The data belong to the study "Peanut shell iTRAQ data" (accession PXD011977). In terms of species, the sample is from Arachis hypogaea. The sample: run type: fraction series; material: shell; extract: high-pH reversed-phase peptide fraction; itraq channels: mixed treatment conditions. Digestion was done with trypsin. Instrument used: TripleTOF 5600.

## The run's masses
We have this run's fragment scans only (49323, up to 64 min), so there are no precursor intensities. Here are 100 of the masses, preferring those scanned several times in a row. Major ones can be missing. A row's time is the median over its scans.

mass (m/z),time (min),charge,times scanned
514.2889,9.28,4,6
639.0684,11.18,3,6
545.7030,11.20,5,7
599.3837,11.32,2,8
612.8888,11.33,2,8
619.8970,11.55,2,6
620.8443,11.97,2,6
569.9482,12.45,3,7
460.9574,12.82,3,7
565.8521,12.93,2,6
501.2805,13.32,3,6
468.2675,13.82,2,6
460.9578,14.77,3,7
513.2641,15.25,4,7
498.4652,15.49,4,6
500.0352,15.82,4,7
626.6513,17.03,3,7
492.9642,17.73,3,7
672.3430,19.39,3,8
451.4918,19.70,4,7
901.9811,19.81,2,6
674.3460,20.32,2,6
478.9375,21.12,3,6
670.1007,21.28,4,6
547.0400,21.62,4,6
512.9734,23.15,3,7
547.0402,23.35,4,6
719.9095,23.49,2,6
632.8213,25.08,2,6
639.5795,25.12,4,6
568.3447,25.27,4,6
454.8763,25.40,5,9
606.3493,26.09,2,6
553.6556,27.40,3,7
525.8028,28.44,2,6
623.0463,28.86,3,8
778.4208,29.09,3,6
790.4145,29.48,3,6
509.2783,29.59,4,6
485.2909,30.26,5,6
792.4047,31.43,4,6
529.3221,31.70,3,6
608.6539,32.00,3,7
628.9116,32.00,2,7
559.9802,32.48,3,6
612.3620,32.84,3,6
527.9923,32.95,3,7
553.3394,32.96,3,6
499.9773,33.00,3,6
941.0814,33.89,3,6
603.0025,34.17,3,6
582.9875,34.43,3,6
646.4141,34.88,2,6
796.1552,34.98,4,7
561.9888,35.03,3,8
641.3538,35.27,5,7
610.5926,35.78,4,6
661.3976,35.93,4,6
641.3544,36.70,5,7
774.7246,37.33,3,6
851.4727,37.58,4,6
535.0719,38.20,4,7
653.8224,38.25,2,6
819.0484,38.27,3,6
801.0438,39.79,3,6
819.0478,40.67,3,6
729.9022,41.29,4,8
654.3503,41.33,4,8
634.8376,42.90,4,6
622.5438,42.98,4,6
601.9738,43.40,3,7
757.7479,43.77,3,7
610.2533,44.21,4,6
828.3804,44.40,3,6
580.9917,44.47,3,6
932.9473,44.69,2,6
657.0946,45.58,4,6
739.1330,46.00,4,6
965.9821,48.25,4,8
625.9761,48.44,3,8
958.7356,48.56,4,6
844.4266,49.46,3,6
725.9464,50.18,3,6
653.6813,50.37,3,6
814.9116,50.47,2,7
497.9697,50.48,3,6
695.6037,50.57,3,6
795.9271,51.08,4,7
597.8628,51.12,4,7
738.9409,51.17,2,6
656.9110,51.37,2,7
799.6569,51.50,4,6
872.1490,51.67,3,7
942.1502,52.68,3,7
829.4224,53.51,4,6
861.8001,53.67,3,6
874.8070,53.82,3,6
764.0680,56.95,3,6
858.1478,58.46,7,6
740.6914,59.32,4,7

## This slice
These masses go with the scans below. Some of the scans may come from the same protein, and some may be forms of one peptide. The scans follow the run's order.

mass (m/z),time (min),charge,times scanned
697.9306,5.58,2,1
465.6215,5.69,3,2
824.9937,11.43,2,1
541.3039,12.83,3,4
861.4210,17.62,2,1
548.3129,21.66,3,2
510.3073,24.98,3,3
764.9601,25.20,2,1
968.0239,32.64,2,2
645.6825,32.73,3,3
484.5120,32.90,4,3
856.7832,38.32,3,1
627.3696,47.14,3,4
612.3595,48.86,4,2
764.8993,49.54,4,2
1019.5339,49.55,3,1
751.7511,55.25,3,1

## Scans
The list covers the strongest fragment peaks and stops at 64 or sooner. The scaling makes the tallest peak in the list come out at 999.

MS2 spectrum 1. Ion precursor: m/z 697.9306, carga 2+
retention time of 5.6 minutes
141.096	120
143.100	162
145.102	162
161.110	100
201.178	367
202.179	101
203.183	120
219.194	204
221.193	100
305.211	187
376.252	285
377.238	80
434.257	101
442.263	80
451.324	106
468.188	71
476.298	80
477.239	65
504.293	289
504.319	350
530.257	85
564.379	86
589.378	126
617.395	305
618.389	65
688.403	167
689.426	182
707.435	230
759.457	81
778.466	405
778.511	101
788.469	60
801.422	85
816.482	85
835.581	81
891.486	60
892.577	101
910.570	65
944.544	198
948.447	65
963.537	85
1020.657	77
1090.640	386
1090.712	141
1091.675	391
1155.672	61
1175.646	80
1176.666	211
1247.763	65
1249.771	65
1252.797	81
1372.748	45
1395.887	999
Candidate sequences:
* (itraq8)-AQIAAGQK(itraq8): 0.98
From: Carbamoyl phosphate synthase arginine-specific large chain, chloroplastic (Ahy_A07g036603, A0A445CGJ6)
Fragment assignments: cleaved tag 305.211 | b1 376.252 | y1 451.324 | b3 617.395 | y3-H2O 618.389 | precursor-NH3++ 689.426 | y4 707.435 | b5 759.457 | y5 778.466 | b6 816.482 | b7 944.544

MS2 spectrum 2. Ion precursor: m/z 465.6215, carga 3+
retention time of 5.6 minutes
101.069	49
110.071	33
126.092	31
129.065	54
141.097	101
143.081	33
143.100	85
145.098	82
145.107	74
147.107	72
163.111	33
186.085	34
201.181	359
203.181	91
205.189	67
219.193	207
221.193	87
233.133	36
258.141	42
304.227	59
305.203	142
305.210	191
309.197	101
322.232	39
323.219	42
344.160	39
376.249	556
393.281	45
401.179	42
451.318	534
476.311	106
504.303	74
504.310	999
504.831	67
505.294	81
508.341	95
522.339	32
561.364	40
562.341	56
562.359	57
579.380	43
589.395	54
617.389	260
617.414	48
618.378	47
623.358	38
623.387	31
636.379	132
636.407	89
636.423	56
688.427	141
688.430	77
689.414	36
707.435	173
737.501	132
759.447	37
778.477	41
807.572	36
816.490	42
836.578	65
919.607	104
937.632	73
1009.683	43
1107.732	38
The same neutral mass as scan 1, at another charge and at about the same time. Recurring here: that scan's b1, b3, b6, y1, y4 and y5.
Candidate sequences:
* (itraq8)-AQIAAGQK(itraq8): 0.99
From: Carbamoyl phosphate synthase arginine-specific large chain, chloroplastic (Ahy_A07g036603, A0A445CGJ6)
Fragment assignments: int. AG 129.065 | int. AA 143.081 | b1 376.249 | y1 451.318 | a2 476.311 | b2 504.310 | y2-H2O 561.364 | y2-NH3 562.359 | y2 579.380 | a3 589.395 | b3 617.389 | y3 636.407 | b4 688.430 | y4 707.435 | y5 778.477 | b6 816.490

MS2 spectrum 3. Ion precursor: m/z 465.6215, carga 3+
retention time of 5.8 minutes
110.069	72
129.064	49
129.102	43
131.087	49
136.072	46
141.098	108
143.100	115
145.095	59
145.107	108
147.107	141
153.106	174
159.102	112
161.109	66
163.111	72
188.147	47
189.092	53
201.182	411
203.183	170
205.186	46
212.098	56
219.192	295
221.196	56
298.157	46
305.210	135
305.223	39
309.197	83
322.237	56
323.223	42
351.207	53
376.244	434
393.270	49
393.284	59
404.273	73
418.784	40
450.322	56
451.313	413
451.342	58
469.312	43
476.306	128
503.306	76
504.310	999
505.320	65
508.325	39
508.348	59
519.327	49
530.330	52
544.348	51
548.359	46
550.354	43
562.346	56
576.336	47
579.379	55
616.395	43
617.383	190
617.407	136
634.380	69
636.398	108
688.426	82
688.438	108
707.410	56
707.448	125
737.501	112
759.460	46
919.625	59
Same precursor as scan 2 and at about the same time. Shared peaks include scan 2's b1, b2, b3, b4, y1, y2, y3 and y4.
Candidate sequences:
* (itraq8)-AQIAAGQK(itraq8): 0.99
From: Carbamoyl phosphate synthase arginine-specific large chain, chloroplastic (Ahy_A07g036603, A0A445CGJ6)
Fragment assignments: cleaved tag 305.210 | b1 376.244 | y1 451.313 | a2 476.306 | b2 504.310 | y2-NH3 562.346 | y2 579.379 | b3 617.383 | y3 636.398 | b4 688.426 | y4 707.448 | b5 759.460

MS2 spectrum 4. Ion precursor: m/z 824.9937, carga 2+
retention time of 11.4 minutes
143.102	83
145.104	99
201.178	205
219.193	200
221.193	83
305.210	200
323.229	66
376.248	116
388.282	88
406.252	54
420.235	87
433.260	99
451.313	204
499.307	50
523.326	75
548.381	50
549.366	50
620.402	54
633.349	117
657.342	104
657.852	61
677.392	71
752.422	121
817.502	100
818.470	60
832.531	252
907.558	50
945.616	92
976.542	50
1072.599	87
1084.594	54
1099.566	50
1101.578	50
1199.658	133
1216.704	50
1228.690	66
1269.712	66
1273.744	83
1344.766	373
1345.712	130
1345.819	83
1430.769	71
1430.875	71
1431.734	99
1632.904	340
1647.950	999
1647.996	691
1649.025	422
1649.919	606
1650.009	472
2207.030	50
Candidate sequences:
* (itraq8)-AGAEALPNAVK(itraq8): 0.70
From: Alpha/beta hydrolase fold-3 domain-containing protein (Ahy_A05g025005, A0A445D7C7), if the peptide is right
Fragment assignments: cleaved tag 305.210 | b1 376.248 | y1 451.313 | b4 633.349 | y5 832.531 | y6 945.616 | y9 1216.704 | y10 1273.744

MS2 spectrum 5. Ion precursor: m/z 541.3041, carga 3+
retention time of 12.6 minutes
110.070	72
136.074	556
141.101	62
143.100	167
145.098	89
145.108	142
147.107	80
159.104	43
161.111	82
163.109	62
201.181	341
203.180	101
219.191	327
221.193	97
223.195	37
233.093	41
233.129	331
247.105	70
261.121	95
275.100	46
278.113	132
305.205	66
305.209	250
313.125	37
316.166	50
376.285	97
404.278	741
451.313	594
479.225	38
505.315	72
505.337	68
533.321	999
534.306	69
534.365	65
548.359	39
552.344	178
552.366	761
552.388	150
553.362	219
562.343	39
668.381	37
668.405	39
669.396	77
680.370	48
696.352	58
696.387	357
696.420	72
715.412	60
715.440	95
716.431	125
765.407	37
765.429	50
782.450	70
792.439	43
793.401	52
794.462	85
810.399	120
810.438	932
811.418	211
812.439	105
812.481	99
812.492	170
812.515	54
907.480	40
Candidate sequences:
* (itraq8)-VEYNPYTK(itraq8): 0.99
From: Legume lectin domain-containing protein (Ahy_B09g098661, A0A444XRU7)
Fragment assignments: imm(Y) 136.074 | int. PY-CO 233.129 | int. PY 261.121 | int. YN 278.113 | a1 376.285 | b1 404.278 | y1 451.313 | a2 505.337 | b2 533.321 | y2-H2O 534.365 | y2 552.366 | a3 668.381 | b3 696.387 | y3 715.440 | b4-NH3 793.401 | y4-H2O 794.462 | b4 810.438 | y4 812.481 | b5 907.480

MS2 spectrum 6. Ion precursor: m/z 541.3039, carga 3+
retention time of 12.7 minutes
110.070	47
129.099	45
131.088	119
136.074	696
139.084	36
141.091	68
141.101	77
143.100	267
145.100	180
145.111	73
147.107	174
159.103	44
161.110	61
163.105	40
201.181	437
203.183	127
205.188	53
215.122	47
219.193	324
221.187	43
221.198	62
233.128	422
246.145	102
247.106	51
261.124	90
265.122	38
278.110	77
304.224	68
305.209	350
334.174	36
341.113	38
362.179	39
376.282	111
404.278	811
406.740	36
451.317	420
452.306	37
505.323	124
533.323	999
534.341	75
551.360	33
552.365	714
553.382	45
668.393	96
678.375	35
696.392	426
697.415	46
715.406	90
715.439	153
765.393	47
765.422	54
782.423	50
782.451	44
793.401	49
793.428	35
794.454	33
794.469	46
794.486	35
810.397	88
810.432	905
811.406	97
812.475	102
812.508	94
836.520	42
The same precursor as scan 5 and at about the same time. Shared peaks include scan 5's b1, b2, b3, b4, y1, y2, y3 and y4.
Candidate sequences:
* (itraq8)-VEYNPYTK(itraq8): 0.99
From: Legume lectin domain-containing protein (Ahy_B09g098661, A0A444XRU7)
Fragment assignments: imm(Y) 136.074 | int. PY-CO 233.128 | int. PY 261.124 | a1 376.282 | b1 404.278 | y4++ 406.740 | y1 451.317 | a2 505.323 | b2 533.323 | y2 552.365 | a3 668.393 | b3-H2O 678.375 | b3 696.392 | y3-H2O 697.415 | y3 715.439 | b4-NH3 793.401 | y4-H2O 794.469 | b4 810.432 | y4 812.475

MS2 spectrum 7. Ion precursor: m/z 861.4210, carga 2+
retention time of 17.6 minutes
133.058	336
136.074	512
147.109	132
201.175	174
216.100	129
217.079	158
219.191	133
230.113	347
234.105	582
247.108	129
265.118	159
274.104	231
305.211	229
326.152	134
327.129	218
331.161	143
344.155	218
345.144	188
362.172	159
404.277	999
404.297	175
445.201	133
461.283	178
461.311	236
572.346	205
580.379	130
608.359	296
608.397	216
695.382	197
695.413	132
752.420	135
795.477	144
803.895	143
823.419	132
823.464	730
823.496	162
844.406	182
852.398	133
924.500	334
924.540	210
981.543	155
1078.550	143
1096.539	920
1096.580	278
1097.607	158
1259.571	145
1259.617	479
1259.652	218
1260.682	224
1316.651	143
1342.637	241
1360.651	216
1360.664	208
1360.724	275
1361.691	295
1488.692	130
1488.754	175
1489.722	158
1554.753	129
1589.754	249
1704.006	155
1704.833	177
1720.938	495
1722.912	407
Candidate sequences:
* (itraq8)-VGFSGATGDYTQTN: 0.99
From: Legume lectin domain-containing protein (Ahy_B09g098661, A0A444XRU7)
Fragment assignments: imm(Y) 136.074 | y2-H2O 216.100 | y2-NH3 217.079 | int. TQ 230.113 | y2 234.105 | int. YT-H2O 247.108 | int. YT 265.118 | int. TGD 274.104 | cleaved tag 305.211 | int. TQT 331.161 | y3-H2O 344.155 | y3-NH3 345.144 | y3 362.172 | b1 404.277 | y4-H2O 445.201 | b2 461.311 | a3 580.379 | b4 695.413 | b5 752.420 | b6 823.464 | precursor-H2O++ 852.398 | b7 924.500 | b8 981.543 | b9-H2O 1078.550 | b9 1096.539 | b10 1259.617 | b11-H2O 1342.637 | b11 1360.664 | b12 1488.754 | b13 1589.754

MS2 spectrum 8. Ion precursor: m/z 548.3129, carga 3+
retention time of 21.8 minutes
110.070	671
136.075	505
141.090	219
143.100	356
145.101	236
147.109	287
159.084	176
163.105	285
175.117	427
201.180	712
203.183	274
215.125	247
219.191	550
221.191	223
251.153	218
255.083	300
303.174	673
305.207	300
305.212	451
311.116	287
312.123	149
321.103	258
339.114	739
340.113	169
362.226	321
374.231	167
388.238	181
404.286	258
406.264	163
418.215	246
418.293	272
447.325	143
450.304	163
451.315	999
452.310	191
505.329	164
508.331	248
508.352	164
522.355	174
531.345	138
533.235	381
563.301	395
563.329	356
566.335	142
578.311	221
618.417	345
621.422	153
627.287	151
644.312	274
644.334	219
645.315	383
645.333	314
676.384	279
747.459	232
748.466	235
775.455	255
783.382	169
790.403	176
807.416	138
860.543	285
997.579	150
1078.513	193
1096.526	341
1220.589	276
Candidate sequences:
* (itraq8)-TVLELHIN(deam)DQR: 0.70
* (itraq8)-TVLELHINDQR with an M+1 precursor: 0.25
From: Chloride conductance regulatory protein ICln (Ahy_B01g053068, A0A445AR44)
Fragment assignments for the leading candidate: imm(H) 110.070 | y1 175.117 | y2 303.174 | cleaved tag 305.212 | b1 406.264 | b2 505.329 | y4 533.235 | b3 618.417 | b4 747.459 | y6 783.382 | b5 860.543 | b6 997.579

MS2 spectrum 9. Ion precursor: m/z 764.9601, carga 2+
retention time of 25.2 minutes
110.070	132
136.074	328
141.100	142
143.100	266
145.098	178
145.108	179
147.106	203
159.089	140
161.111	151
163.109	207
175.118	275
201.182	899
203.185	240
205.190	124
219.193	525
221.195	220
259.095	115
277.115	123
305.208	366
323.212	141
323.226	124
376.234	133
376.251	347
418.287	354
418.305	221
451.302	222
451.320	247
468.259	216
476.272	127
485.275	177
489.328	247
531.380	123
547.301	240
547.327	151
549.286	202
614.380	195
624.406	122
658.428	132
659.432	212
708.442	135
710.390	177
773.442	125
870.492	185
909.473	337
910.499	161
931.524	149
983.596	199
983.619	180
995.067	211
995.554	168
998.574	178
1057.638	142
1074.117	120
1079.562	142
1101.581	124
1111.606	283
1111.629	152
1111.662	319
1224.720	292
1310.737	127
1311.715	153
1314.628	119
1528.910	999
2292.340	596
Candidate sequences:
* (itraq8)-ILQGGTGIPNVR: 0.90
From: non-specific serine/threonine protein kinase (Ahy_A01g001650, A0A445EP82)
Fragment assignments: y1 175.118 | y4-NH3 468.259 | y4 485.275 | b2 531.380 | y11-H2O++ 547.301 | b3 659.432 | y9 870.492 | y11 1111.629 | precursor 1528.910

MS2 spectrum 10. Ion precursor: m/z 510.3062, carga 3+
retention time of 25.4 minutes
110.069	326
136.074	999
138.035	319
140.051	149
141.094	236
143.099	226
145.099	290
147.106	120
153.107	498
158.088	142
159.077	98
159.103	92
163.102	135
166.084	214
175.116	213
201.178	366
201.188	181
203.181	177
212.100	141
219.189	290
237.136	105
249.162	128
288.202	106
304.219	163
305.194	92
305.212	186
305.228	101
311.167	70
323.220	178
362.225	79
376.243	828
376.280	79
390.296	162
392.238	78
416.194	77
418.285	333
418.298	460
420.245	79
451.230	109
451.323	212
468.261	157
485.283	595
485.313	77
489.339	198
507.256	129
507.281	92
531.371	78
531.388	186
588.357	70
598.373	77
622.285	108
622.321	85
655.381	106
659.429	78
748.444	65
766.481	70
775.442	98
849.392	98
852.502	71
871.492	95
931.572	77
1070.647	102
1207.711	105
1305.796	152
Same neutral mass as scan 9, in a different charge state and at about the same time. Shared peaks include scan 9's b2, b3, y1 and y4.
Candidate sequences:
* (itraq8)-ILQGGTGIPNVR: 0.99
From: non-specific serine/threonine protein kinase (Ahy_A01g001650, A0A445EP82)
Fragment assignments: y1 175.116 | cleaved tag 305.212 | a1 390.296 | b1 418.298 | y4-NH3 468.261 | y4 485.283 | b2 531.388 | y5 598.373 | y6 655.381 | b3 659.429

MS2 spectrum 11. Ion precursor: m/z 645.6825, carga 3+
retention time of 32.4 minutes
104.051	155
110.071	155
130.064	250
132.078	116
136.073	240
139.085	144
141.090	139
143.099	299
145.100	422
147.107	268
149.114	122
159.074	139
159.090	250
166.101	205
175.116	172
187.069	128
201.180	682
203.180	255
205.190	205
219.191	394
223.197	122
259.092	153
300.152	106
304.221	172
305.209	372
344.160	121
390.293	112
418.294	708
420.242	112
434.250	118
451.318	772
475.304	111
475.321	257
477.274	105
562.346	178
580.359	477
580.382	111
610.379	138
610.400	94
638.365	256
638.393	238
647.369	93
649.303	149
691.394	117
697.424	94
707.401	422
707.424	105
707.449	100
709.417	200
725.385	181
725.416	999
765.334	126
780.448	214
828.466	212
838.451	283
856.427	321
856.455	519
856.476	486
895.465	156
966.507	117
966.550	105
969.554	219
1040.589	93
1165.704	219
Candidate sequences:
* (itraq8)-IGYSMIADAEEK(itraq8): 0.99
From: Cysteine synthase (Ahy_A09g044323, A0A445BK32)
Fragment assignments: imm(M) 104.051 | imm(Y) 136.073 | int. EE 259.092 | b1 418.294 | y1 451.318 | b2 475.321 | y2-H2O 562.346 | y2 580.359 | a3 610.379 | b3 638.393 | y3-H2O 691.394 | a4 697.424 | b4-H2O 707.401 | y3 709.417 | b4 725.416 | y4 780.448 | a5 828.466 | b5-H2O 838.451 | b5 856.455 | y5 895.465 | y6 966.507 | b6 969.554 | b7 1040.589

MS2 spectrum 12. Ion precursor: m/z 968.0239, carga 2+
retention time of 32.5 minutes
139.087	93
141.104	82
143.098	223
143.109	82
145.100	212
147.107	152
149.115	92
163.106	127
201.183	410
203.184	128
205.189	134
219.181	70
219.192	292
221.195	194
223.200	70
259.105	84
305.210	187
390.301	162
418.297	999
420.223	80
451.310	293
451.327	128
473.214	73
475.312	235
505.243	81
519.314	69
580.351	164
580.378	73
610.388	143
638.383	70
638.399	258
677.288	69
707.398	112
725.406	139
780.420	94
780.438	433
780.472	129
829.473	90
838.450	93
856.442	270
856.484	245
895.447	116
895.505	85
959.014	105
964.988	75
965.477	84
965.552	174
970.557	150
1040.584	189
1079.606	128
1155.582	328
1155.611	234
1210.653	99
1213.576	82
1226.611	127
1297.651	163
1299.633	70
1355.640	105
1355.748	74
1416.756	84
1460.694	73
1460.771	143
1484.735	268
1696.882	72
Same neutral mass as scan 11, at another charge and at about the same time. Recurring here: scan 11's b2, b3, b4, b5, b7, y1, y2 and y4.
Candidate sequences:
* (itraq8)-IGYSMIADAEEK(itraq8): 0.99
From: Cysteine synthase (Ahy_A09g044323, A0A445BK32)
Fragment assignments: a1 390.301 | b1 418.297 | y1 451.327 | b2 475.312 | y2 580.351 | a3 610.388 | b3 638.383 | b4-H2O 707.398 | b4 725.406 | y4 780.438 | b5-H2O 838.450 | b5 856.442 | precursor-H2O++ 959.014 | b7 1040.584 | y7 1079.606 | b8 1155.611 | y8 1210.653 | y9 1297.651 | b11 1484.735

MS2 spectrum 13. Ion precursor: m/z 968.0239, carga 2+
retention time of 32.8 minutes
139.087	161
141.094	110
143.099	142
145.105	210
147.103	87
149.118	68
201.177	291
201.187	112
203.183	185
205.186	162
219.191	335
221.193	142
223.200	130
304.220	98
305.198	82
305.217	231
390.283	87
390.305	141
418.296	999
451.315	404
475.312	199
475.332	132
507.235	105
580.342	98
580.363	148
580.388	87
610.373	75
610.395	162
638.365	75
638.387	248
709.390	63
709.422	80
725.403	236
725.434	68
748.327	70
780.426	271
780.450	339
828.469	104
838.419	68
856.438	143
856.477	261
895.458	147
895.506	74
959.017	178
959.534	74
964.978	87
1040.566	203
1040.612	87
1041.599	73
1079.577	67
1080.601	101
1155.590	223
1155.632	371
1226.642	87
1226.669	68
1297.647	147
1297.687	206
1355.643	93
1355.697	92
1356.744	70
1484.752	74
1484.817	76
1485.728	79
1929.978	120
The same precursor as scan 12 and at about the same time. Recurring here: that scan's b5, b7, b8, b11, y1, y2, y4 and y9.
Candidate sequences:
* (itraq8)-IGYSMIADAEEK(itraq8): 0.99
From: Cysteine synthase (Ahy_A09g044323, A0A445BK32)
Fragment assignments: a1 390.305 | b1 418.296 | y1 451.315 | b2 475.312 | y2 580.363 | a3 610.395 | b3 638.387 | y3 709.390 | b4 725.403 | y4 780.450 | b5-H2O 838.419 | b5 856.438 | y5 895.458 | precursor-H2O++ 959.017 | b7 1040.566 | y7 1079.577 | b8 1155.590 | b9 1226.642 | y9 1297.647 | b10 1355.697 | b11 1484.752

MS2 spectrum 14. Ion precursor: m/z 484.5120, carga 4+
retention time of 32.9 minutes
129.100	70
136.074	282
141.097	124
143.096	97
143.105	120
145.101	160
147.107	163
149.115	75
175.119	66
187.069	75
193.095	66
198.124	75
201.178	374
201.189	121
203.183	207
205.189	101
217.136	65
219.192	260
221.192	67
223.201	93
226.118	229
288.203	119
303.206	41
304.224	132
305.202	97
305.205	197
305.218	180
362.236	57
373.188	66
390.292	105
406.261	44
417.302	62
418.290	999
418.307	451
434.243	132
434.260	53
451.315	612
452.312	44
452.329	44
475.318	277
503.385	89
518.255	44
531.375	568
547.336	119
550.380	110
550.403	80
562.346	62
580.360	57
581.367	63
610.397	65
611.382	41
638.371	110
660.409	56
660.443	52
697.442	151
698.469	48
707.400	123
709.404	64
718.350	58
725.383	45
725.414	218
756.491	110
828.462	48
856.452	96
Same neutral mass as scan 11, at another charge. Shared peaks include that scan's b1, b2, b4, b5, y1, y2 and y3.
Candidate sequences:
* (itraq8)-IGYSMIADAEEK(itraq8): 0.99
From: Cysteine synthase (Ahy_A09g044323, A0A445BK32)
Fragment assignments: imm(Y) 136.074 | b1 418.290 | y1 451.315 | b2 475.318 | y2-H2O 562.346 | y2 580.360 | a3 610.397 | b3 638.371 | b4-H2O 707.400 | y3 709.404 | b4 725.414 | a5 828.462 | b5 856.452

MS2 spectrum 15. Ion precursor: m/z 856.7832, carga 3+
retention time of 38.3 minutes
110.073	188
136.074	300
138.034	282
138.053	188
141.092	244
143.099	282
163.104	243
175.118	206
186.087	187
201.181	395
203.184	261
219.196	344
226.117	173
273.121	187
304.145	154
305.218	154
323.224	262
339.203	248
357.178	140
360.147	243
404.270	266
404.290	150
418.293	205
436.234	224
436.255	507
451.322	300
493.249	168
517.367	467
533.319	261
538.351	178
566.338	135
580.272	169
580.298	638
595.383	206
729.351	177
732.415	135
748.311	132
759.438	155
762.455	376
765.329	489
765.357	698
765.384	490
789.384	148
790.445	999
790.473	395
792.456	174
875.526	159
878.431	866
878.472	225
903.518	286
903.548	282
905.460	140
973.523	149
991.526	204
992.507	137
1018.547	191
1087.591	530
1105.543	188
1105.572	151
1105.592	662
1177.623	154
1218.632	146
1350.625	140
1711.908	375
Candidate sequences:
* (itraq8)-MSGPILN(deam)SLSSANILGQSSGSSR: 0.98
From: non-specific serine/threonine protein kinase (Ahy_A01g001650, A0A445EP82)
Fragment assignments: y1 175.118 | int. SAN 273.121 | b1 436.255 | y6 580.272 | b3 580.298 | y8-NH3 748.311 | a5 762.455 | y8 765.357 | b5 790.445 | y9 878.431 | b6 903.518 | y10-H2O 973.523 | y10 991.526 | b7 1018.547 | b8-H2O 1087.591 | y11 1105.572 | b8 1105.592

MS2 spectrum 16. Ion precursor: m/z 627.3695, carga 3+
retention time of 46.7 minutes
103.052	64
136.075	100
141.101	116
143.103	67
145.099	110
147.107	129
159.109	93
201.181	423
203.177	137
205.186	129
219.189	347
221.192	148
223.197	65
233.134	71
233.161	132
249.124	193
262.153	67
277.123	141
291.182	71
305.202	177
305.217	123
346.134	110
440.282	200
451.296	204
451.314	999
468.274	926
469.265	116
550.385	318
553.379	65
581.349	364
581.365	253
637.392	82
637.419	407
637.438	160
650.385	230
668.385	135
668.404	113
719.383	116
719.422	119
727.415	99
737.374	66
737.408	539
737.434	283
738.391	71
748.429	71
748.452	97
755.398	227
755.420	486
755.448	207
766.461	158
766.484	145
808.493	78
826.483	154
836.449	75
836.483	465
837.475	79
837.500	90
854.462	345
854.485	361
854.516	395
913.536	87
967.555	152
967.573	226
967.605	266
Candidate sequences:
* (itraq8)-YLSSVLFESVK(itraq8): 0.99
From: Cysteine synthase (Ahy_A09g044323, A0A445BK32)
Fragment assignments: imm(Y) 136.075 | a1 440.282 | y1 451.314 | b1 468.274 | y2 550.385 | b2 581.365 | y3 637.419 | y9++ 650.385 | b3 668.385 | b4-H2O 737.408 | y4-H2O 748.452 | b4 755.420 | y4 766.461 | b5-H2O 836.483 | b5 854.485 | y5 913.536 | b6 967.573

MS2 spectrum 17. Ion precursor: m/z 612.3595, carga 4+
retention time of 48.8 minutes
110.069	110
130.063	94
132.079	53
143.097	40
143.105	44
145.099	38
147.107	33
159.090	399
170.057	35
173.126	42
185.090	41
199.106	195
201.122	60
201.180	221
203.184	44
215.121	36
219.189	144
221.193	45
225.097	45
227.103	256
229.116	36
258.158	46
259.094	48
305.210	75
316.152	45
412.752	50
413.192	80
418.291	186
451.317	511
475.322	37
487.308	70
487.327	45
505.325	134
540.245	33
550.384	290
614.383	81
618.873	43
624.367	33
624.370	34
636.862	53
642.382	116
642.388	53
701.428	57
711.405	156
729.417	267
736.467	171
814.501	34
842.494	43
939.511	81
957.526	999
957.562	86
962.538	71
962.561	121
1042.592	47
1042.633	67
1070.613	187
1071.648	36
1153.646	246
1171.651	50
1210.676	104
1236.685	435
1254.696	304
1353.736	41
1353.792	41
Candidate sequences:
* (itraq8)-LSHSIDLTTVLPEWVK(itraq8): 0.99
From: Legume lectin domain-containing protein (Ahy_B09g098661, A0A444XRU7)
Fragment assignments: imm(H) 110.069 | imm(W) 159.090 | int. SI-CO 173.126 | int. PE-CO 199.106 | int. SI 201.122 | int. SH 225.097 | int. PE 227.103 | int. ID 229.116 | cleaved tag 305.210 | b5-H2O++ 412.752 | b1 418.291 | y1 451.317 | b2-H2O 487.327 | b2 505.325 | y2 550.384 | a3 614.383 | b3-H2O 624.370 | b9++ 636.862 | b3 642.388 | b4-H2O 711.405 | b4 729.417 | y3 736.467 | a5 814.501 | b5 842.494 | b6-H2O 939.511 | b6 957.526 | y14-H2O++ 962.538 | y5 962.561 | b7 1070.613 | b8-H2O 1153.646 | b8 1171.651 | b9-H2O 1254.696 | b10-H2O 1353.792

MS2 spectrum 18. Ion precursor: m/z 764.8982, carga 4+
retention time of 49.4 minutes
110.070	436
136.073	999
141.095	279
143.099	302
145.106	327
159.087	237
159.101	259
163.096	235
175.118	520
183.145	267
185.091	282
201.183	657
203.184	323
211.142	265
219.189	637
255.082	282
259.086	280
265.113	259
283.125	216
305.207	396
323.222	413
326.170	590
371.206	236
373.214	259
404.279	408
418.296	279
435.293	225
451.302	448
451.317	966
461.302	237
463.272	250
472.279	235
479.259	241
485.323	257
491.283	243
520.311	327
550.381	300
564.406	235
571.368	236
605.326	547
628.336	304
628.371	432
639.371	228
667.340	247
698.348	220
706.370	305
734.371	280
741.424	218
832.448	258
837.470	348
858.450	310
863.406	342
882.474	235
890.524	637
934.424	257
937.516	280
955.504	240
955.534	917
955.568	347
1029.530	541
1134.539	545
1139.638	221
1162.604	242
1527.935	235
Candidate sequences:
* (itraq8)-EGNEEAAEVVEANLSAALPSAEVVPTR: 0.90
From: Uncharacterized protein (Ahy_A03g013449, A0A445DVE9)
Fragment assignments: y1 175.118 | y3 373.214 | y4 472.279 | b2 491.283 | b3 605.326 | a4 706.370 | b4 734.371 | b5 863.406 | b6 934.424 | y9-H2O 937.516 | y9 955.534 | b8 1134.539 | y11 1139.638

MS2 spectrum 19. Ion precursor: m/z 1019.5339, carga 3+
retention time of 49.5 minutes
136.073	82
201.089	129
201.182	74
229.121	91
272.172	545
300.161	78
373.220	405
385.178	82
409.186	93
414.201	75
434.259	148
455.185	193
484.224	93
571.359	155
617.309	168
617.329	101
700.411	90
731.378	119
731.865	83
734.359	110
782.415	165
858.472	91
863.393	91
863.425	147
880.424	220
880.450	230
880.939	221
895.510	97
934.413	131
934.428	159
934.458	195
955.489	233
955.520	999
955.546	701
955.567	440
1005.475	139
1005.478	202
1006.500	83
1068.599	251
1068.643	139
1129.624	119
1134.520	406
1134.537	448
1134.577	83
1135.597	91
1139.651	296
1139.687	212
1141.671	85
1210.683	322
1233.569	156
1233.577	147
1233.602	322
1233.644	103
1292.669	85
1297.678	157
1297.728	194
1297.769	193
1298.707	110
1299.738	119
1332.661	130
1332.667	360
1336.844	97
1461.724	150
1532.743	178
Same neutral mass as scan 18, in a different charge state and at about the same time. Recurring here: scan 18's b4, b5, b6, b8, y3, y9 and y11.
Candidate sequences:
* (itraq8)-EGNEEAAEVVEANLSAALPSAEVVPTR: 0.99
From: Uncharacterized protein (Ahy_A03g013449, A0A445DVE9)
Fragment assignments: y3 373.220 | int. VEAN 414.201 | b1 434.259 | y5 571.359 | y6 700.411 | b4 734.359 | y8 858.472 | b5 863.393 | b6 934.428 | y9 955.520 | b7 1005.478 | y10 1068.599 | b8 1134.520 | y11 1139.651 | y12 1210.683 | b9 1233.602 | y13 1297.728 | b10 1332.661 | b11 1461.724 | b12 1532.743

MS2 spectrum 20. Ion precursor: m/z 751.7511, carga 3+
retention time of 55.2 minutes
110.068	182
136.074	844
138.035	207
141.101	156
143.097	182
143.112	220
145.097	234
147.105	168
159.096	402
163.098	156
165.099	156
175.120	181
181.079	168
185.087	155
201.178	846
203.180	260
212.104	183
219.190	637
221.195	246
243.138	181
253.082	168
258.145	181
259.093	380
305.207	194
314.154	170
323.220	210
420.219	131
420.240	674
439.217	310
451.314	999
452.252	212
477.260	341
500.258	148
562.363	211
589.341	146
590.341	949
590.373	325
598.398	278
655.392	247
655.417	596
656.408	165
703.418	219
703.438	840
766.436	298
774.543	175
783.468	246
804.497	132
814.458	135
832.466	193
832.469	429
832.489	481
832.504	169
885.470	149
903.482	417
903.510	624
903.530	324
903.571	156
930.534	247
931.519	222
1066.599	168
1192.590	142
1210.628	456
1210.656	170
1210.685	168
Candidate sequences:
* (itraq8)-N(deam)GILEAYSGIFQGFK(itraq8): 0.99
From: Importin N-terminal domain-containing protein (Ahy_B03g064605, A0A444ZZX6)
Fragment assignments: imm(Y) 136.074 | int. SGI 258.145 | b1 420.240 | y1 451.314 | b2 477.260 | b3 590.341 | y2 598.398 | y3 655.417 | b4 703.438 | y4-NH3 766.436 | y4 783.468 | b5-H2O 814.458 | y12++ 832.466 | b5 832.469 | b6 903.510 | y5 930.534 | b9 1210.628

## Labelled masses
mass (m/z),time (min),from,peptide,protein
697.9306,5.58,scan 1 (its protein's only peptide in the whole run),(itraq8)-AQIAAGQK(itraq8),"Carbamoyl phosphate synthase arginine-specific large chain, chloroplastic (A0A445CGJ6) (rests on one peptide)"
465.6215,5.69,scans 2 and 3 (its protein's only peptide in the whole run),(itraq8)-AQIAAGQK(itraq8),"Carbamoyl phosphate synthase arginine-specific large chain, chloroplastic (A0A445CGJ6) (rests on one peptide)"
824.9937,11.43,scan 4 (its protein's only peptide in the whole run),(itraq8)-AGAEALPNAVK(itraq8) (uncertain),"Alpha/beta hydrolase fold-3 domain-containing protein (A0A445D7C7), if the peptide is right (rests on one peptide)"
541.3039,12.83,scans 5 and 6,(itraq8)-VEYNPYTK(itraq8),Legume lectin domain-containing protein (A0A444XRU7)
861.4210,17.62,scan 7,(itraq8)-VGFSGATGDYTQTN,Legume lectin domain-containing protein (A0A444XRU7)
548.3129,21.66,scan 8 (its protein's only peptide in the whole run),(itraq8)-TVLELHIN(deam)DQR (uncertain),Chloride conductance regulatory protein ICln (A0A445AR44) (rests on one peptide)
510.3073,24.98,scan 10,(itraq8)-ILQGGTGIPNVR,non-specific serine/threonine protein kinase (A0A445EP82)
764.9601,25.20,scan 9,(itraq8)-ILQGGTGIPNVR,non-specific serine/threonine protein kinase (A0A445EP82)
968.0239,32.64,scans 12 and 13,(itraq8)-IGYSMIADAEEK(itraq8),Cysteine synthase (A0A445BK32)
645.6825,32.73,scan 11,(itraq8)-IGYSMIADAEEK(itraq8),Cysteine synthase (A0A445BK32)
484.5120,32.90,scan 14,(itraq8)-IGYSMIADAEEK(itraq8),Cysteine synthase (A0A445BK32)
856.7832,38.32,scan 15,(itraq8)-MSGPILN(deam)SLSSANILGQSSGSSR,non-specific serine/threonine protein kinase (A0A445EP82)
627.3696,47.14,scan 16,(itraq8)-YLSSVLFESVK(itraq8),Cysteine synthase (A0A445BK32)
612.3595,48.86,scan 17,(itraq8)-LSHSIDLTTVLPEWVK(itraq8),Legume lectin domain-containing protein (A0A444XRU7)
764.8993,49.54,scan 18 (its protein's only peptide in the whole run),(itraq8)-EGNEEAAEVVEANLSAALPSAEVVPTR,Uncharacterized protein (A0A445DVE9) (rests on one peptide)
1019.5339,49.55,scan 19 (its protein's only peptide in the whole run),(itraq8)-EGNEEAAEVVEANLSAALPSAEVVPTR,Uncharacterized protein (A0A445DVE9) (rests on one peptide)
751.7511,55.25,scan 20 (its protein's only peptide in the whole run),(itraq8)-N(deam)GILEAYSGIFQGFK(itraq8),Importin N-terminal domain-containing protein (A0A444ZZX6) (rests on one peptide)

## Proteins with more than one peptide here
- Scans 5, 6, 7 and 17: 3 peptides of Legume lectin domain-containing protein (Ahy_B09g098661, A0A444XRU7). These scans cover residues 204-211 and 227-256 of its 320 residues.
- Scans 9, 10 and 15: 2 peptides of non-specific serine/threonine protein kinase (Ahy_A01g001650, A0A445EP82). These scans cover residues 58-69 and 369-391 of its 473 residues.
- Scans 11, 12, 13, 14 and 16: 2 peptides of Cysteine synthase (Ahy_A09g044323, A0A445BK32). These scans cover residues 52-63 and 305-315 of its 325 residues.